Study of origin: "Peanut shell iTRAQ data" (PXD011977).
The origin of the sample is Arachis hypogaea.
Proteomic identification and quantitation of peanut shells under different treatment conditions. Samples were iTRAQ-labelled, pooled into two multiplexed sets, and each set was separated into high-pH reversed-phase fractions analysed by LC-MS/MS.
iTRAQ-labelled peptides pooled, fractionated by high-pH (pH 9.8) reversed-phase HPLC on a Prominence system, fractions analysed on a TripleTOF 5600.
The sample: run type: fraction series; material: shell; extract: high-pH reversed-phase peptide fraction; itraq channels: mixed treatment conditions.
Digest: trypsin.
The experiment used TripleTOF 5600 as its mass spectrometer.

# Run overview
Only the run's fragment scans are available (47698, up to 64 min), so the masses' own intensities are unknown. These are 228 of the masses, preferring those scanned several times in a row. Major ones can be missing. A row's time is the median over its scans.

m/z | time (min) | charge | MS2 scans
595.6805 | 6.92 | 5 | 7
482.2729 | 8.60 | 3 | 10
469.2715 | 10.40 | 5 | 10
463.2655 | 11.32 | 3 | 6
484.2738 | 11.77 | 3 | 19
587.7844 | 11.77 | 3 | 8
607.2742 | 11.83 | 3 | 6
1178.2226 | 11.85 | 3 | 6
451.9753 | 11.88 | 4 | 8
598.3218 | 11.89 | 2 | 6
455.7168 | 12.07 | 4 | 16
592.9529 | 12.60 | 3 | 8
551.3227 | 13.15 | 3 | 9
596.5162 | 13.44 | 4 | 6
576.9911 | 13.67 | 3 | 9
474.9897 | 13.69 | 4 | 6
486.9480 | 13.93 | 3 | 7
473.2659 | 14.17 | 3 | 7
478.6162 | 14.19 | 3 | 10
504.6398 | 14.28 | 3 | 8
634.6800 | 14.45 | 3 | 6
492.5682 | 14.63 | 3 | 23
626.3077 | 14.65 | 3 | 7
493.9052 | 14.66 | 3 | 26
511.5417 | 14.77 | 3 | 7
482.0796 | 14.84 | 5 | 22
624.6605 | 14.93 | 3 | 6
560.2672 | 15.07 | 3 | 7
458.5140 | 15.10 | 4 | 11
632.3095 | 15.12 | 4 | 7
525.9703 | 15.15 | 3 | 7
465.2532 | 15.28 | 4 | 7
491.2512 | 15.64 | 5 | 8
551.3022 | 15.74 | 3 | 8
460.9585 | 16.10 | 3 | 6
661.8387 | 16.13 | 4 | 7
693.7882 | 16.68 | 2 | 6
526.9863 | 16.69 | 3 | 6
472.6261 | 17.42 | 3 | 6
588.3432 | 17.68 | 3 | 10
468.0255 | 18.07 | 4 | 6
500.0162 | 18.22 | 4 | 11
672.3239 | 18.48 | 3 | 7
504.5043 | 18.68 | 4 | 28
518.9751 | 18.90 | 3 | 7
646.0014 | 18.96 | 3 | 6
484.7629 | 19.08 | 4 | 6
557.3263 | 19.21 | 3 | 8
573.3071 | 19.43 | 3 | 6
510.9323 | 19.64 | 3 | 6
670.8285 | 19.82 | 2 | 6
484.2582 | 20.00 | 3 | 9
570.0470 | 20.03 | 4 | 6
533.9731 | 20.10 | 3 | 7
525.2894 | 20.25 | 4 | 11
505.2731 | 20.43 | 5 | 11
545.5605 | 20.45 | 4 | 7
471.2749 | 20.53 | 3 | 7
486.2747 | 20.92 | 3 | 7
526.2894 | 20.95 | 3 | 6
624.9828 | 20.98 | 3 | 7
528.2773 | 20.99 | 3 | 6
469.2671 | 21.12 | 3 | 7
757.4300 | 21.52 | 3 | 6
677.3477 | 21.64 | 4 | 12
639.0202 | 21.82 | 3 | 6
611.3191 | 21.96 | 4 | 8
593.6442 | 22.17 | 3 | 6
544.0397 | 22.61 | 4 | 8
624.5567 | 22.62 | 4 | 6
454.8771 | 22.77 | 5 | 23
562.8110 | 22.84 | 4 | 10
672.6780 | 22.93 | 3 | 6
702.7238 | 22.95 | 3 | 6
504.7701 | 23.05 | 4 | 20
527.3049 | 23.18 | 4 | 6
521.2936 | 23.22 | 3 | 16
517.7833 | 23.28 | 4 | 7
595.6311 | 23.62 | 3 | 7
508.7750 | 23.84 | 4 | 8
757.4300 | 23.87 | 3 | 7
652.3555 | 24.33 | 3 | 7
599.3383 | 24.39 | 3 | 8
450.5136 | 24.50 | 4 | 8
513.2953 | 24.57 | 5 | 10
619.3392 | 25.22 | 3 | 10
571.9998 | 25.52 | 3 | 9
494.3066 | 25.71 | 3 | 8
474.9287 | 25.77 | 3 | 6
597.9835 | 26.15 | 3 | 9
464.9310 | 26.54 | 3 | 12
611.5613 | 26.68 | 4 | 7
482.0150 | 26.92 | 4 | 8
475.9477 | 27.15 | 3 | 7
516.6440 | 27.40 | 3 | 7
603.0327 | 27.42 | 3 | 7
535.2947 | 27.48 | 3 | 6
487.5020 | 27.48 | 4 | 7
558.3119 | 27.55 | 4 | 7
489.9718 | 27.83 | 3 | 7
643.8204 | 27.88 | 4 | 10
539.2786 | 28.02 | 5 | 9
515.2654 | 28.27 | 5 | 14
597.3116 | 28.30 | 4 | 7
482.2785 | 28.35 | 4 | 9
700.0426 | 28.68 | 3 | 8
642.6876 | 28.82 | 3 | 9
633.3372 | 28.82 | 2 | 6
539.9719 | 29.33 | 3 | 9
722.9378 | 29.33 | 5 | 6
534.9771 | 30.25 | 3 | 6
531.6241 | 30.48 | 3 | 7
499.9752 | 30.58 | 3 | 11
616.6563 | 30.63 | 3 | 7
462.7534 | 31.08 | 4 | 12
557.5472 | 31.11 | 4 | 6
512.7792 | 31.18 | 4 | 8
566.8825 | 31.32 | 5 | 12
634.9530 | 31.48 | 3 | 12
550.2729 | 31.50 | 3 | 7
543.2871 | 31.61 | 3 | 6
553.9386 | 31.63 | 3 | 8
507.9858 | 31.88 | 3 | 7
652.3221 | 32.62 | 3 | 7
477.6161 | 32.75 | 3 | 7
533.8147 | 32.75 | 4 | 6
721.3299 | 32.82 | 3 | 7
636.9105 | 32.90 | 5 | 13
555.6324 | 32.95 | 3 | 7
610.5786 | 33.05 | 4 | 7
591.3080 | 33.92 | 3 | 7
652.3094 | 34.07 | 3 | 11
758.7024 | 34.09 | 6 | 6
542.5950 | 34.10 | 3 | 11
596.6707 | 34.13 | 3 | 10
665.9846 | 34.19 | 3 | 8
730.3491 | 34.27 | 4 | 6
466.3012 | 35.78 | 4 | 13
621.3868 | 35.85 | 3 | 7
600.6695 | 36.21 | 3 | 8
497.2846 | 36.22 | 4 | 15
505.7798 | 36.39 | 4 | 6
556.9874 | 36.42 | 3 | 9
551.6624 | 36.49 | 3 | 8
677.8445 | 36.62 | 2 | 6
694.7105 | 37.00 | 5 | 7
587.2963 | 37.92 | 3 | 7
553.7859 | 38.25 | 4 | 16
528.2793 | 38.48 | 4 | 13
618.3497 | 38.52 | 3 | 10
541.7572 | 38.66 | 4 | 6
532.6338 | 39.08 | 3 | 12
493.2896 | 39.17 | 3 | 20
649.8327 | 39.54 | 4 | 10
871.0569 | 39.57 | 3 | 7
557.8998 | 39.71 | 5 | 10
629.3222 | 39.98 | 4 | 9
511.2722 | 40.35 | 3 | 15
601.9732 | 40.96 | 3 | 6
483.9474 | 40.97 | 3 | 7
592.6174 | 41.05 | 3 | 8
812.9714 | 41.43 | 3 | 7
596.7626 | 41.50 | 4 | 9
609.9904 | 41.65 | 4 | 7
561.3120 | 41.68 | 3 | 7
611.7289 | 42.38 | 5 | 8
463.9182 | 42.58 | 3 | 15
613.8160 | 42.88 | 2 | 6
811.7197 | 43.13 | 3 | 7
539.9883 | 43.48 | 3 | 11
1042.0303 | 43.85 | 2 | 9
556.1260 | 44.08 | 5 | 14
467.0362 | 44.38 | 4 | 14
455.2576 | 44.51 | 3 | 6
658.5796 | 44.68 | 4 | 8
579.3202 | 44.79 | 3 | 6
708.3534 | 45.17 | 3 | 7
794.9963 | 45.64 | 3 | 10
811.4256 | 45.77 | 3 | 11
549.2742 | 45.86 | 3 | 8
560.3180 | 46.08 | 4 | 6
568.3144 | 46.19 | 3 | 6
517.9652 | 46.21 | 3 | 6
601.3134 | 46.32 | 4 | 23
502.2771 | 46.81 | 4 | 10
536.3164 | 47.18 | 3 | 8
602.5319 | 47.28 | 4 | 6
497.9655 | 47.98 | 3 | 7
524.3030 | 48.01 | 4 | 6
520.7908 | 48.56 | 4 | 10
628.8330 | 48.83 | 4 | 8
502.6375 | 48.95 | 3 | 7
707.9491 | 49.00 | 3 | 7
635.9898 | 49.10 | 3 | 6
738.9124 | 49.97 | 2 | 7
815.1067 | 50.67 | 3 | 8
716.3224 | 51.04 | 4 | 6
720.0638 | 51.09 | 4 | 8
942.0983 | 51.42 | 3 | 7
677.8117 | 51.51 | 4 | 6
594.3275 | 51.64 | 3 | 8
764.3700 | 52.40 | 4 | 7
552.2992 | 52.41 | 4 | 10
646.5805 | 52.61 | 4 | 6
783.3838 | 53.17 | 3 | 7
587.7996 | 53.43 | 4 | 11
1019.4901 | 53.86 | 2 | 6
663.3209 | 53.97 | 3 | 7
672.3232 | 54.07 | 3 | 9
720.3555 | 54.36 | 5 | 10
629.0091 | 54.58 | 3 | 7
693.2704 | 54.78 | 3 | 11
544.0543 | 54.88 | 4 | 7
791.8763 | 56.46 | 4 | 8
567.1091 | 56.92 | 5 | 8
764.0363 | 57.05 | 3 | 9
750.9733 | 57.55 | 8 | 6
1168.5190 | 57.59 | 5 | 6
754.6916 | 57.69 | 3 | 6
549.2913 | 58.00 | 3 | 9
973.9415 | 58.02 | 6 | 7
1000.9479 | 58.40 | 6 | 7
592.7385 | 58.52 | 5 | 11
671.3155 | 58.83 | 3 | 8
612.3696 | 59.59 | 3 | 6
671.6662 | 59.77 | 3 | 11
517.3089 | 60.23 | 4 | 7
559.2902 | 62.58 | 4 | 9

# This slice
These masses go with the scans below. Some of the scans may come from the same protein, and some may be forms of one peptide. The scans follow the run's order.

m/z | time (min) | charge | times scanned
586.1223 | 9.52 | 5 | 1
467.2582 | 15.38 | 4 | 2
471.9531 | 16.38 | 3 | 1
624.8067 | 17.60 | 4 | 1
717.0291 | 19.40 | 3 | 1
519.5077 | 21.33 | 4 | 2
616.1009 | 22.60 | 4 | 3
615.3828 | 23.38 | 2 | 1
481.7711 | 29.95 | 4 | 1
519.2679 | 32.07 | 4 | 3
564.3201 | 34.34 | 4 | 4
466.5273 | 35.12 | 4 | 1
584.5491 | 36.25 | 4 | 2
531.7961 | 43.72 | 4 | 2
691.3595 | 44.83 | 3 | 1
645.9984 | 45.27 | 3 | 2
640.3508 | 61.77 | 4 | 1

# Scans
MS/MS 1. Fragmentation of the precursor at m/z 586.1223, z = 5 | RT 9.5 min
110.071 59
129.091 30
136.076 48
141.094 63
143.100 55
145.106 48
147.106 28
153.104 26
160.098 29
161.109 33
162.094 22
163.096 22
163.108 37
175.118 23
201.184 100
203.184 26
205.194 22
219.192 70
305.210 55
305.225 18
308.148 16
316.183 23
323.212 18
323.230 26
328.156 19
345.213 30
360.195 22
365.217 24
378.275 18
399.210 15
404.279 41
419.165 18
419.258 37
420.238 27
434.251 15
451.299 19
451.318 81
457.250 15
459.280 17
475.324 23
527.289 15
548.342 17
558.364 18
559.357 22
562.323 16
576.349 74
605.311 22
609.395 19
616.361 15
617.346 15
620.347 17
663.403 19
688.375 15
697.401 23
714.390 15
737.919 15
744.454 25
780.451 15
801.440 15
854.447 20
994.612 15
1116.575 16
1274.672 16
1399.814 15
Matched peaks: no ion series assigned
Best candidate: no confident match

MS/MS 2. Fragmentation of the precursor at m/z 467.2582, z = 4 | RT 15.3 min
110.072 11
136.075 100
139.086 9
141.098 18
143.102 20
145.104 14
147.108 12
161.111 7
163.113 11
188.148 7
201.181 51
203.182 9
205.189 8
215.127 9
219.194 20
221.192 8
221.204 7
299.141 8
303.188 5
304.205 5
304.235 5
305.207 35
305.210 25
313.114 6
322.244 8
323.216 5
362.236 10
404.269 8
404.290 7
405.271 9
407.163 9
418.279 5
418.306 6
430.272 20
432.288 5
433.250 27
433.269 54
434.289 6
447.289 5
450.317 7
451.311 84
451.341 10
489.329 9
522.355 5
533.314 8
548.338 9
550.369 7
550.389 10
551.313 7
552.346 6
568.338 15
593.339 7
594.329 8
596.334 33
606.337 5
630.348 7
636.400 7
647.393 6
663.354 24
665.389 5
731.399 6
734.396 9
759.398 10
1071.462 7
Matched peaks: 136.075 (immonium Y); 451.311 (y1); 433.269 (b1); 596.334 (b2); 305.210 (tag ion); 568.338 (a2); 759.398 (b3); 550.389 (y2); 405.271 (a1); 731.399 (a3); 647.393 (y3-NH3); 434.289 (y1-NH3)
Best candidate: (+304.21)-QYYQDSLNVK(+304.21) (almost certain)
From: Serine protease (Ahy_B09g099666, A0A444XVD8)

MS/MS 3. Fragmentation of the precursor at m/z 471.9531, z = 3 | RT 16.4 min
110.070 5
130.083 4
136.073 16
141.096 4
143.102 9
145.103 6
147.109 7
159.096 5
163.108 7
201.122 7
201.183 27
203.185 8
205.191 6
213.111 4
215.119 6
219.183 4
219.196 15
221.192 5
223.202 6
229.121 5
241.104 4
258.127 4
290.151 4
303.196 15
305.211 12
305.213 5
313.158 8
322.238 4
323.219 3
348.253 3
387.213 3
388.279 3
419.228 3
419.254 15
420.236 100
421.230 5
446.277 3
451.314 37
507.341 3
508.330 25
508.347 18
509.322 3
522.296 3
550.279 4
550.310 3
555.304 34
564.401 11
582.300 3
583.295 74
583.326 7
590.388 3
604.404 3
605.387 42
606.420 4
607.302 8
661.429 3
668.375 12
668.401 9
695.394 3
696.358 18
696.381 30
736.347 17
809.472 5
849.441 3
Matched peaks: 420.236 (b1); 583.295 (b2); 605.387 (y3); 451.314 (y1); 555.304 (a2); 696.381 (b3); 508.330 (y2); 136.073 (immonium Y); 303.196 (y3^2); 305.211 (tag ion); 809.472 (b4)
Best candidate: (+304.21)-DYIIPGK(+304.21) (almost certain)
From: Helicase ATP-binding domain-containing protein (Ahy_B06g082287, A0A444YN37)

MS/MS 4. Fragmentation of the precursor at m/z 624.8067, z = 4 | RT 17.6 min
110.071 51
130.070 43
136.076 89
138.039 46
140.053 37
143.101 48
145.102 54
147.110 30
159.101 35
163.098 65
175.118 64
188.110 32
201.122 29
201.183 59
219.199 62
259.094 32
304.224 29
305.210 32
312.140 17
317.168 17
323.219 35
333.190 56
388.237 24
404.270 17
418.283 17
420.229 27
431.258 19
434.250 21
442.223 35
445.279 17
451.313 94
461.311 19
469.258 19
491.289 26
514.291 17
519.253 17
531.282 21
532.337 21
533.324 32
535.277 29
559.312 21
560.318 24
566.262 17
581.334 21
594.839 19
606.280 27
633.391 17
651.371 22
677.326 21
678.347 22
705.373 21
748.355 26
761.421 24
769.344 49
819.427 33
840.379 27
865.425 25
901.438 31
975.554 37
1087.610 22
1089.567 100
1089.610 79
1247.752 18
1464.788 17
Matched peaks: 451.313 (y1); 819.427 (b6); 305.210 (tag ion); 901.438 (y14-H2O^2); 535.277 (b2); 606.280 (b3); 420.229 (b1); 748.355 (b5); 651.371 (y3); 677.326 (b4); 705.373 (y4-NH3); 633.391 (y3-H2O)
Best candidate: (+304.21)-DDAAAALEQQQEAEAEAK(+304.21) (highly likely)
From: Coiled-coil domain-containing protein (Ahy_A08g041182, A0A445C1W5)

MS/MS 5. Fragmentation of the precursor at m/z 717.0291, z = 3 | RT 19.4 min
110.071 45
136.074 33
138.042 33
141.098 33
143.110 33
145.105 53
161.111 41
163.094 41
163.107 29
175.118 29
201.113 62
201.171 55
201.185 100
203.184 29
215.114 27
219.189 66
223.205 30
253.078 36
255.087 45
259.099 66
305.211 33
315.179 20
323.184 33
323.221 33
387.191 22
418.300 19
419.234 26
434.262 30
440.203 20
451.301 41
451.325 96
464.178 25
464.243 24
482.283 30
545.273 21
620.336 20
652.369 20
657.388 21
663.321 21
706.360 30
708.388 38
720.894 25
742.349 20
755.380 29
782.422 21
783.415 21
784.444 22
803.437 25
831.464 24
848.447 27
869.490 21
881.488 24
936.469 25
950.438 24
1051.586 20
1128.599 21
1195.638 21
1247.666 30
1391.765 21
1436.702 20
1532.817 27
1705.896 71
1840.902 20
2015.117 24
Matched peaks: no ion series assigned
Best candidate: not identified

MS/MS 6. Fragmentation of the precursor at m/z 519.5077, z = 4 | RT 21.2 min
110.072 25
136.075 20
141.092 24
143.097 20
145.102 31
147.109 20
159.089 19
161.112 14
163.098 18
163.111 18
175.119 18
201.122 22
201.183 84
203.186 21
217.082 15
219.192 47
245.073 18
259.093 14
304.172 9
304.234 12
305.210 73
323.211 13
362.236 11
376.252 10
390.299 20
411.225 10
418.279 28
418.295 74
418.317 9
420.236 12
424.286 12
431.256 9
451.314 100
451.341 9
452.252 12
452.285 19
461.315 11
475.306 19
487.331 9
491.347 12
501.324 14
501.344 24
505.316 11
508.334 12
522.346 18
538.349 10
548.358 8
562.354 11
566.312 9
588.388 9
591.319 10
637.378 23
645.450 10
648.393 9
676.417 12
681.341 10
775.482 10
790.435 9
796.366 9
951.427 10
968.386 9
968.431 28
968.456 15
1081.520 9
Matched peaks: 451.314 (y1); 305.210 (tag ion); 968.431 (b6); 637.378 (y3); 452.285 (b1); 522.346 (y2); 424.286 (a1); 505.316 (y2-NH3); 951.427 (b6-NH3); 681.341 (b3); 1081.520 (b7); 796.366 (b4); 566.312 (b2)
Best candidate: (+304.21)-FNDDGDLIDEDAK(+304.21) (almost certain)
From: NAD(P)H dehydrogenase (quinone) (Ahy_A05g022130, A0A445CZQ9)

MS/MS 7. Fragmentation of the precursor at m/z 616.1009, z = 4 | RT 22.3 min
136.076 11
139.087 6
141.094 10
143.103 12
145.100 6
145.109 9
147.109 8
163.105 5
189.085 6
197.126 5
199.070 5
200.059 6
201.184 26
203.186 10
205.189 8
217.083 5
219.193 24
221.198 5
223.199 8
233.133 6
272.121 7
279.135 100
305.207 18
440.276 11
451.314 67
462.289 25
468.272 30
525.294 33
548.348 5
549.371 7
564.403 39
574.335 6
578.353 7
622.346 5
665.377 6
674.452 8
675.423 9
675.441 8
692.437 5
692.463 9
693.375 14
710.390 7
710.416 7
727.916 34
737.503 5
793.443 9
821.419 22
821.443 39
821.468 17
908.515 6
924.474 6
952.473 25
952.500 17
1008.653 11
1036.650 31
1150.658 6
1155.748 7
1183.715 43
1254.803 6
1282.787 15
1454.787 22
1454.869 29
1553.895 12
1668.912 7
Matched peaks: 451.314 (y1); 1183.715 (b5); 564.403 (y2); 727.916 (b8^2); 1036.650 (b4); 462.289 (b3^2); 305.207 (tag ion); 1282.787 (b6); 1553.895 (b9); 1008.653 (a4); 675.423 (y3-NH3); 692.463 (y3); 674.452 (y3-H2O); 272.121 (int VGD); 1668.912 (b10); 908.515 (y5); 1254.803 (a6); 737.503 (b1)
Best candidate: (+304.21)-K(+304.21)GELFVGDVN(+0.98)TQLK(+304.21) (more likely than not) / (+304.21)-K(+304.21)GELFVGDVNTQLK(+304.21) as its M+1 isotope (less likely)
From: Mitochondrial outer membrane protein porin (Ahy_B04g073346, A0A444ZQB7)

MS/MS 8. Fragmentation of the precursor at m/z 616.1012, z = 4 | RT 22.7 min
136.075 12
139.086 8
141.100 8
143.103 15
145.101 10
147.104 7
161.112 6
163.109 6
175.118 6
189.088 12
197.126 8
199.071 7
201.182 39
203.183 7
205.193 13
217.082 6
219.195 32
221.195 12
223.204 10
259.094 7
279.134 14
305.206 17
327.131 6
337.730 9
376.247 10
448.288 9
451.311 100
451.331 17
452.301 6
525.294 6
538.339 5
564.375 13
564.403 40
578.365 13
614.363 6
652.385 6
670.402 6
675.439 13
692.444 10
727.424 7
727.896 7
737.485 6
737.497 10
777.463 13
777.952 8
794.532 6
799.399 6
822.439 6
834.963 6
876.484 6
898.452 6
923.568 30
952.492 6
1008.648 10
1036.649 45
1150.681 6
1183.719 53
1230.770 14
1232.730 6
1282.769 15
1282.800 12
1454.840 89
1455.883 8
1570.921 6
Matched peaks: 451.311 (y1); 1454.840 (b8); 1183.719 (b5); 1036.649 (b4); 564.403 (y2); 923.568 (b3); 305.206 (tag ion); 777.463 (b9^2); 675.439 (y3-NH3); 189.088 (int N(+0.98)T-CO); 1282.800 (b6); 1008.648 (a4); 692.444 (y3); 737.497 (b1); 777.952 (b9^2 13C); 727.896 (b8^2); 199.071 (int N(+0.98)T-H2O); 876.484 (b11-H2O^2); 834.963 (b10^2); 794.532 (b2); 670.402 (b7^2); 217.082 (int N(+0.98)T)
Best candidate: (+304.21)-K(+304.21)GELFVGDVN(+0.98)TQLK(+304.21) (more likely than not) / (+304.21)-K(+304.21)GELFVGDVNTQLK(+304.21) as its M+1 isotope (less likely)
From: Mitochondrial outer membrane protein porin (Ahy_B04g073346, A0A444ZQB7)

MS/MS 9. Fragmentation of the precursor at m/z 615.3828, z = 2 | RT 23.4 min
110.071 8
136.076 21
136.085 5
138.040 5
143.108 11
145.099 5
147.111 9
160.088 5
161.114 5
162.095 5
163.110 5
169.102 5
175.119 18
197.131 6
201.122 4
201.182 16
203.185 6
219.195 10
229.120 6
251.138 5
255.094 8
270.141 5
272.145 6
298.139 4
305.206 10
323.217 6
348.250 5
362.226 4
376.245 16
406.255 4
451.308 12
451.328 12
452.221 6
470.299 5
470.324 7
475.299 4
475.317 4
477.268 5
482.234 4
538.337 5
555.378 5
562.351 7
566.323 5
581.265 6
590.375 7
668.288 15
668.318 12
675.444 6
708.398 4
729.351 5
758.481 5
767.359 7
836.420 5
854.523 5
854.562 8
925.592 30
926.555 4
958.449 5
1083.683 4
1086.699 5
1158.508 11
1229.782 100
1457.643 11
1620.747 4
Matched peaks: 1229.782 (precursor); 175.119 (y1); 376.245 (b1); 854.562 (y8); 562.351 (b3); 675.444 (b4); 555.378 (y5); 538.337 (y5-NH3); 348.250 (a1); 475.317 (b2)
Best candidate: (+304.21)-AVSIPVLAR (highly likely)
From: Pyridoxal 5'-phosphate synthase-like subunit PDX1 (Ahy_B09g094862, A0A444XCB7)

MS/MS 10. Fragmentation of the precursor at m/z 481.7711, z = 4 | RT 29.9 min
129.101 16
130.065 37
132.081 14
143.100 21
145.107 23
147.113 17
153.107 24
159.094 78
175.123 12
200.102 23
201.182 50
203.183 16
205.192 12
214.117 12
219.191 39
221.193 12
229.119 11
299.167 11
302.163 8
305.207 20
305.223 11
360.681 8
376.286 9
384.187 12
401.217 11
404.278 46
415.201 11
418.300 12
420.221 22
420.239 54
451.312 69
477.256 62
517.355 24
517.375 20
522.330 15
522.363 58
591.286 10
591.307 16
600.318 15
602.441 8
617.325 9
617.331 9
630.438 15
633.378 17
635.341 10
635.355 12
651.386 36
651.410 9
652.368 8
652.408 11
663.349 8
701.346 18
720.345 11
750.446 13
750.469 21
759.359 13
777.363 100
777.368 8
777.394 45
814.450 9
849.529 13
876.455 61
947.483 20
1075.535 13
Matched peaks: 159.094 (immonium W); 451.312 (y1); 477.256 (b2); 876.455 (b6); 522.363 (y2); 420.239 (b1); 777.394 (b5); 651.386 (y3); 200.102 (int AQ); 750.469 (y4); 305.207 (tag ion); 947.483 (b7); 633.378 (y3-H2O); 1075.535 (b8); 759.359 (b5-H2O); 849.529 (y5); 214.117 (int GGV); 299.167 (int VAQ); 229.119 (int VE); 720.345 (b4); 635.341 (a3); 663.349 (b3)
Best candidate: (+304.21)-N(+0.98)GWGGVAQVVEAK(+304.21) (almost certain)
From: Alpha/beta hydrolase fold-3 domain-containing protein (Ahy_A10g049302, A0A445B6W4)

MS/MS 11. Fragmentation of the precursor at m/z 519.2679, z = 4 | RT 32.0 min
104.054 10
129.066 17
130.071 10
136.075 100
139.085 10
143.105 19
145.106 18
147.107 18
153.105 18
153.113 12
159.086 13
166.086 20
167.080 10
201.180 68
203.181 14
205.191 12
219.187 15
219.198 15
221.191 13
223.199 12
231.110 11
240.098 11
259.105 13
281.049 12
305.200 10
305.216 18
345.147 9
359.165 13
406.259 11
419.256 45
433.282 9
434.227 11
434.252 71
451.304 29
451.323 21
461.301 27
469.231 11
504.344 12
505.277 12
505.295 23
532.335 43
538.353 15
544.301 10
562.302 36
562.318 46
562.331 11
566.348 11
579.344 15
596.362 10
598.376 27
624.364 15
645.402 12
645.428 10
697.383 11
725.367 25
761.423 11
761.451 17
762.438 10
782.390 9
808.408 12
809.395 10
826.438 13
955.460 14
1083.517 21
Matched peaks: 136.075 (immonium Y); 434.252 (b1); 562.318 (b3); 598.376 (y2); 725.367 (b4); 505.295 (b2); 1083.517 (b7); 166.086 (y1); 305.216 (tag ion); 761.451 (y3); 955.460 (b6); 826.438 (b5); 808.408 (b5-H2O); 697.383 (a4); 406.259 (a1); 104.054 (immonium M); 544.301 (b3-H2O)
Best candidate: (+304.21)-EAGYTEQMVYK(+304.21)F (almost certain)
From: NADH-cytochrome b5 reductase (Ahy_B10g100658, A0A444WXE2)

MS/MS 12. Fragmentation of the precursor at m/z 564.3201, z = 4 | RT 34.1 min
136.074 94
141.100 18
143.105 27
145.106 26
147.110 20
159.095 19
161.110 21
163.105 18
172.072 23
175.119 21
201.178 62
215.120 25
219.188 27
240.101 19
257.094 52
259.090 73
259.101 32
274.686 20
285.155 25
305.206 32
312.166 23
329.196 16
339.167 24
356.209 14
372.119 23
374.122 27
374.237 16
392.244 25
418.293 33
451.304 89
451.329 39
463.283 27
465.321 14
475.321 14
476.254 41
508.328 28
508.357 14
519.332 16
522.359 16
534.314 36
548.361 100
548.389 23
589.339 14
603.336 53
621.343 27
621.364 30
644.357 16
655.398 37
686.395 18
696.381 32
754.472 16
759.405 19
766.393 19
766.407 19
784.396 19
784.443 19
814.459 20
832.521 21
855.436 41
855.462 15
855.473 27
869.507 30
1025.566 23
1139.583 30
Matched peaks: 548.361 (y2); 136.074 (immonium Y); 603.336 (b4-H2O); 451.329 (y1); 534.314 (b3); 305.206 (tag ion); 1139.583 (b9); 463.283 (b2); 621.343 (b4); 392.244 (b1); 285.155 (int LGN); 1025.566 (b8); 832.521 (y5); 274.686 (y2^2); 766.407 (b5-H2O); 784.396 (b5); 855.462 (b6)
Best candidate: (+304.21)-SAASYALGNIAVGNLPK(+304.21) (almost certain)
From: Cullin-associated NEDD8-dissociated protein 1 (Ahy_A01g000611, A0A445EL13)

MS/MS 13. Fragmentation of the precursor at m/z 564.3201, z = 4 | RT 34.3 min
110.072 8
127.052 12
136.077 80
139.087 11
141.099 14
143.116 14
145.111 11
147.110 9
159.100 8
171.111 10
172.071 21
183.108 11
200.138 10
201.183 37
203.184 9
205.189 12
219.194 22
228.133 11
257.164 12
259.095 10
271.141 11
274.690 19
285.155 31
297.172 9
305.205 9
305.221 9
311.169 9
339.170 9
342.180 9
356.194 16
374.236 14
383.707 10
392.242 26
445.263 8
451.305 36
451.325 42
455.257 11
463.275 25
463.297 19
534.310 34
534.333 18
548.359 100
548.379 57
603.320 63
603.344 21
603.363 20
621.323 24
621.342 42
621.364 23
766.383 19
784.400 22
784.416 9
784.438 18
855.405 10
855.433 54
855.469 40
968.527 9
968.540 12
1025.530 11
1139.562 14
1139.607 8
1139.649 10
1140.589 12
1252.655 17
The same precursor as scan 12 and at about the same time. Recurring here: scan 12's b1, b2, b3, b4, b6, b9, y1 and y2^2.
Matched peaks: 136.077 (immonium Y); 548.379 (y2); 621.342 (b4); 451.325 (y1); 855.469 (b6); 534.310 (b3); 285.155 (int LGN); 392.242 (b1); 463.275 (b2); 603.344 (b4-H2O); 766.383 (b5-H2O); 274.690 (y2^2); 1252.655 (b10); 356.194 (int ALGN); 968.540 (b7); 271.141 (int VGN); 228.133 (int AVG); 1025.530 (b8); 342.180 (int AVGN); 784.416 (b5); 1139.607 (b9); 445.263 (b2-H2O)
Best candidate: (+304.21)-SAASYALGNIAVGNLPK(+304.21) (almost certain)
From: Cullin-associated NEDD8-dissociated protein 1 (Ahy_A01g000611, A0A445EL13)

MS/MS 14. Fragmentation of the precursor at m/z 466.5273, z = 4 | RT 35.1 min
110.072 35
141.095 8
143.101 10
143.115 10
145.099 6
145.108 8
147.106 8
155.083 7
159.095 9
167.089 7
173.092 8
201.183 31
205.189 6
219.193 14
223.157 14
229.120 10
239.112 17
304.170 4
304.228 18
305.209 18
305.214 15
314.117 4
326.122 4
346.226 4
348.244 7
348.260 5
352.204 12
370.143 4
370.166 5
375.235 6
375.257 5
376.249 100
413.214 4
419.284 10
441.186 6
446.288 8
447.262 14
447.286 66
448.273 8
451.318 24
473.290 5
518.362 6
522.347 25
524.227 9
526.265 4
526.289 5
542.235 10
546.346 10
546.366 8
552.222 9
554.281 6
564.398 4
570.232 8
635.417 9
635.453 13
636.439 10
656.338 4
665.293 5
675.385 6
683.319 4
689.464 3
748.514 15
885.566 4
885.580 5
Matched peaks: 376.249 (b1); 447.286 (b2); 110.072 (immonium H); 522.347 (y2); 451.318 (y1); 239.112 (int TH); 305.214 (tag ion); 748.514 (y4); 635.453 (y3); 229.120 (int VE); 546.346 (b3); 419.284 (a2); 441.186 (int AMTH); 675.385 (b4); 518.362 (a3); 348.260 (a1); 885.580 (y5)
Best candidate: (+304.21)-AAVEAMTHILAK(+304.21) (almost certain)
From: Ketoreductase domain-containing protein (Ahy_A06g029269, A0A445CSZ8)

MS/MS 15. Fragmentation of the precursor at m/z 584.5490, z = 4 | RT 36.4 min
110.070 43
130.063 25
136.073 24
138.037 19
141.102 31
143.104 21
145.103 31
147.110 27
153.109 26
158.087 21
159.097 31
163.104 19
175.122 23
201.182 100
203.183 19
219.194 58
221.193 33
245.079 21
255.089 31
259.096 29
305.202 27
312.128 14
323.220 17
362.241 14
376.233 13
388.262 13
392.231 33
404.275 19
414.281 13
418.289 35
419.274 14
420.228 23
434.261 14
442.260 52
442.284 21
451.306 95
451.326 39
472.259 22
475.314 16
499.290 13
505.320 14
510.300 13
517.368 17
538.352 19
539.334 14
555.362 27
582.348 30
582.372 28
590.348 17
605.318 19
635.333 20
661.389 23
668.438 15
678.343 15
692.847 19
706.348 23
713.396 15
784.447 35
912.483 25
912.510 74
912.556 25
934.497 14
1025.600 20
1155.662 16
Matched peaks: 912.510 (b5); 442.260 (b1); 110.070 (immonium H); 451.326 (y1); 784.447 (y4); 392.231 (b4^2); 582.348 (y2); 555.362 (b2); 635.333 (b8^2); 1025.600 (b6); 713.396 (y3); 668.438 (b3); 414.281 (a1)
Best candidate: (+304.21)-HILDEIEN(+0.98)GGPAAMMK(+304.21) (highly likely)
From: Ankyrin repeat domain-containing protein 2B (Ahy_A05g021723, A0A445CY91)

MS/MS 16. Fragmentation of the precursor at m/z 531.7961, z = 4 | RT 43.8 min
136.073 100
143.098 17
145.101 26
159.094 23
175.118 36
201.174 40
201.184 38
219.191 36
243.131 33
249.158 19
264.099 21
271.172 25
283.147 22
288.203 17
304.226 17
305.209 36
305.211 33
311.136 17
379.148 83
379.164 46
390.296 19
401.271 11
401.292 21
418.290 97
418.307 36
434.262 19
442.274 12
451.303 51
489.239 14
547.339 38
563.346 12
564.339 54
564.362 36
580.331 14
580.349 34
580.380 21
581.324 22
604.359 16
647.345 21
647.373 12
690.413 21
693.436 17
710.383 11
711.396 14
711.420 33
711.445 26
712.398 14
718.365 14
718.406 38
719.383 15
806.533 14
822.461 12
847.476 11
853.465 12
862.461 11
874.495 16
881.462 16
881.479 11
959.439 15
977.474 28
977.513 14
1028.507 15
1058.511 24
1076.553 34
Matched peaks: 418.290 (b1); 451.303 (y1); 305.209 (tag ion); 580.349 (y2); 1076.553 (b7); 977.474 (b6); 1058.511 (b7-H2O); 390.296 (a1); 693.436 (y3); 959.439 (b6-H2O); 806.533 (y4); 647.373 (b3); 563.346 (y2-NH3); 862.461 (b5)
Best candidate: (+304.21)-LNN(+0.98)QSDVLELLEK(+304.21) (about even) / (+304.21)-LN(+0.98)NQSDVLELLEK(+304.21) (less likely)
From: Ankyrin repeat domain-containing protein 2B (Ahy_A05g021723, A0A445CY91)

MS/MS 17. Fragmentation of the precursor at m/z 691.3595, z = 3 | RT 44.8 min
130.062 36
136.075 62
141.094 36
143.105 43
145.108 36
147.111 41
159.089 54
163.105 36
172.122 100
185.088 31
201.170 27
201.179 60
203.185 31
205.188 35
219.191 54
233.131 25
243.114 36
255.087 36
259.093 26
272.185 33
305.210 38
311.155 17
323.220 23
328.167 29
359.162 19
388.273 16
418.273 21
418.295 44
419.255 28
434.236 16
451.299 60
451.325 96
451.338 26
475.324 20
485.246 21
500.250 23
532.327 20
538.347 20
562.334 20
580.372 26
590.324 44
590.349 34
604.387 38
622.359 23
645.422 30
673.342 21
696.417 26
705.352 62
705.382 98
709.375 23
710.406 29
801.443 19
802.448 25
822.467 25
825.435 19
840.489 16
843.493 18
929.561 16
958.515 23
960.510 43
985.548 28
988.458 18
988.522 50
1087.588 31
Matched peaks: 705.382 (b4); 451.325 (y1); 136.075 (immonium Y); 159.089 (immonium W); 988.522 (b6); 418.295 (b1); 960.510 (a6); 590.349 (b3); 1087.588 (b7); 985.548 (y5); 580.372 (y2); 802.448 (b5); 475.324 (b2)
Best candidate: (+304.21)-LGDDPWVYLEEK(+304.21) (almost certain)
From: Calcium-transporting ATPase (Ahy_A07g037432, A0A445CIU0)

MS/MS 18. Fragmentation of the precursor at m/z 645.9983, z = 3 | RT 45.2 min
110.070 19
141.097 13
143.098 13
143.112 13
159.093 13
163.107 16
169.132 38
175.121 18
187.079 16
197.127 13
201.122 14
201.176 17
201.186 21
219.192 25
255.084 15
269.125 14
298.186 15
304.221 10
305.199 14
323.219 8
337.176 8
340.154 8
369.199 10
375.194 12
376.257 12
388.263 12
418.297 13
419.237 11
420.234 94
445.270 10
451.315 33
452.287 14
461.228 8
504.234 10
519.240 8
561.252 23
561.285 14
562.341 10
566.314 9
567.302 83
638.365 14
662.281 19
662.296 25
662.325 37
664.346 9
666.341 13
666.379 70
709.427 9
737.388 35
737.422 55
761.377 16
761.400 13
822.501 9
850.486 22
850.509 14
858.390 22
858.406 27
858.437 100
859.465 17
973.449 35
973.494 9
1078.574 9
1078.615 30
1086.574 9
Matched peaks: 858.437 (y8); 420.234 (b1); 567.302 (b2); 666.379 (b3); 737.422 (b4); 169.132 (int PV-CO); 973.449 (y9); 1078.615 (b7); 662.296 (y6); 561.252 (y5); 175.121 (y1); 761.377 (y7); 638.365 (a3); 850.509 (b5); 201.122 (int VT); 197.127 (int PV); 375.194 (y3); 504.234 (y4); 1086.574 (y10); 822.501 (a5)
Best candidate: (+304.21)-N(+0.98)FVAILDPVTGEAER (almost certain)
From: La protein (Ahy_B10g104983, A0A444X700)

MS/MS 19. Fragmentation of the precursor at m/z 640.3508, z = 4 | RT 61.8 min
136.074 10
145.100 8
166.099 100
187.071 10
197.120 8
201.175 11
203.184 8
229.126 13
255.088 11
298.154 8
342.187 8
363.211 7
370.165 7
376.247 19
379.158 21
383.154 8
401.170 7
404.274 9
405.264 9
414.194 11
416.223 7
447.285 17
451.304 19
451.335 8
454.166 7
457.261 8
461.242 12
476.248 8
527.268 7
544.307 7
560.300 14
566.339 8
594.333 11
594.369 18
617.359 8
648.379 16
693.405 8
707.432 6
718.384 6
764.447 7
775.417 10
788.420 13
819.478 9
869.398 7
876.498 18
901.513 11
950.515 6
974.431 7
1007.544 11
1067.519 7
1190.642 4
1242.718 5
Matched peaks: 376.247 (b1); 594.369 (b3); 447.285 (b2); 560.300 (y5); 788.420 (y7); 461.242 (y4); 1007.544 (b8); 901.513 (y8); 566.339 (a3); 693.405 (b4); 764.447 (b5); 950.515 (b7); 1242.718 (y11)
Best candidate: (+304.21)-AAFVAEGGIPVLVEIVEVGTQR (almost certain)
From: RING-type E3 ubiquitin transferase (Ahy_B06g085947, A0A444YWB5)

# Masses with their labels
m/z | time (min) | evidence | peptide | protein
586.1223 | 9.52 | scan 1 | unlabelled | -
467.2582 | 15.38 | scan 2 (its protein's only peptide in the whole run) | (+304.21)-QYYQDSLNVK(+304.21) | Serine protease (A0A444XVD8) (rests on one peptide)
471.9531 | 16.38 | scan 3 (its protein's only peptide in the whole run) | (+304.21)-DYIIPGK(+304.21) | Helicase ATP-binding domain-containing protein (A0A444YN37) (rests on one peptide)
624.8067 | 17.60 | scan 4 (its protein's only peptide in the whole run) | (+304.21)-DDAAAALEQQQEAEAEAK(+304.21) | Coiled-coil domain-containing protein (A0A445C1W5) (rests on one peptide)
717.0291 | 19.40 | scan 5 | unlabelled | -
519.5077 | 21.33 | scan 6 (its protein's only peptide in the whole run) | (+304.21)-FNDDGDLIDEDAK(+304.21) | NAD(P)H dehydrogenase (quinone) (A0A445CZQ9) (rests on one peptide)
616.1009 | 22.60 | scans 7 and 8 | (+304.21)-K(+304.21)GELFVGDVN(+0.98)TQLK(+304.21) (uncertain) | Mitochondrial outer membrane protein porin (A0A444ZQB7)
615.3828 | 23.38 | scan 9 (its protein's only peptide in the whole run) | (+304.21)-AVSIPVLAR | Pyridoxal 5'-phosphate synthase-like subunit PDX1 (A0A444XCB7) (rests on one peptide)
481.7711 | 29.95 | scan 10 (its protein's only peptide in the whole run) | (+304.21)-N(+0.98)GWGGVAQVVEAK(+304.21) | Alpha/beta hydrolase fold-3 domain-containing protein (A0A445B6W4) (rests on one peptide)
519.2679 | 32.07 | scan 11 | (+304.21)-EAGYTEQMVYK(+304.21)F | NADH-cytochrome b5 reductase (A0A444WXE2)
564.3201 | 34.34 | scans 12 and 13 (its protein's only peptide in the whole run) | (+304.21)-SAASYALGNIAVGNLPK(+304.21) | Cullin-associated NEDD8-dissociated protein 1 (A0A445EL13) (rests on one peptide)
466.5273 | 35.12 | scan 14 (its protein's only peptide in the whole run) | (+304.21)-AAVEAMTHILAK(+304.21) | Ketoreductase domain-containing protein (A0A445CSZ8) (rests on one peptide)
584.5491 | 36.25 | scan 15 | (+304.21)-HILDEIEN(+0.98)GGPAAMMK(+304.21) | Ankyrin repeat domain-containing protein 2B (A0A445CY91)
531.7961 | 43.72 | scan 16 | (+304.21)-LNN(+0.98)QSDVLELLEK(+304.21) (site uncertain) | Ankyrin repeat domain-containing protein 2B (A0A445CY91)
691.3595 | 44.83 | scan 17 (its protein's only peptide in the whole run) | (+304.21)-LGDDPWVYLEEK(+304.21) | Calcium-transporting ATPase (A0A445CIU0) (rests on one peptide)
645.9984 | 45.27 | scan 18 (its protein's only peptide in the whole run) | (+304.21)-N(+0.98)FVAILDPVTGEAER | La protein (A0A444X700) (rests on one peptide)
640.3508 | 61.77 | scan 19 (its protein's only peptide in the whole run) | (+304.21)-AAFVAEGGIPVLVEIVEVGTQR | RING-type E3 ubiquitin transferase (A0A444YWB5) (rests on one peptide)

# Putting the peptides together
- Scans 15 and 16: 2 peptides of Ankyrin repeat domain-containing protein 2B (Ahy_A05g021723, A0A445CY91). These scans cover residues 164-179 and 329-341 of its 345 residues.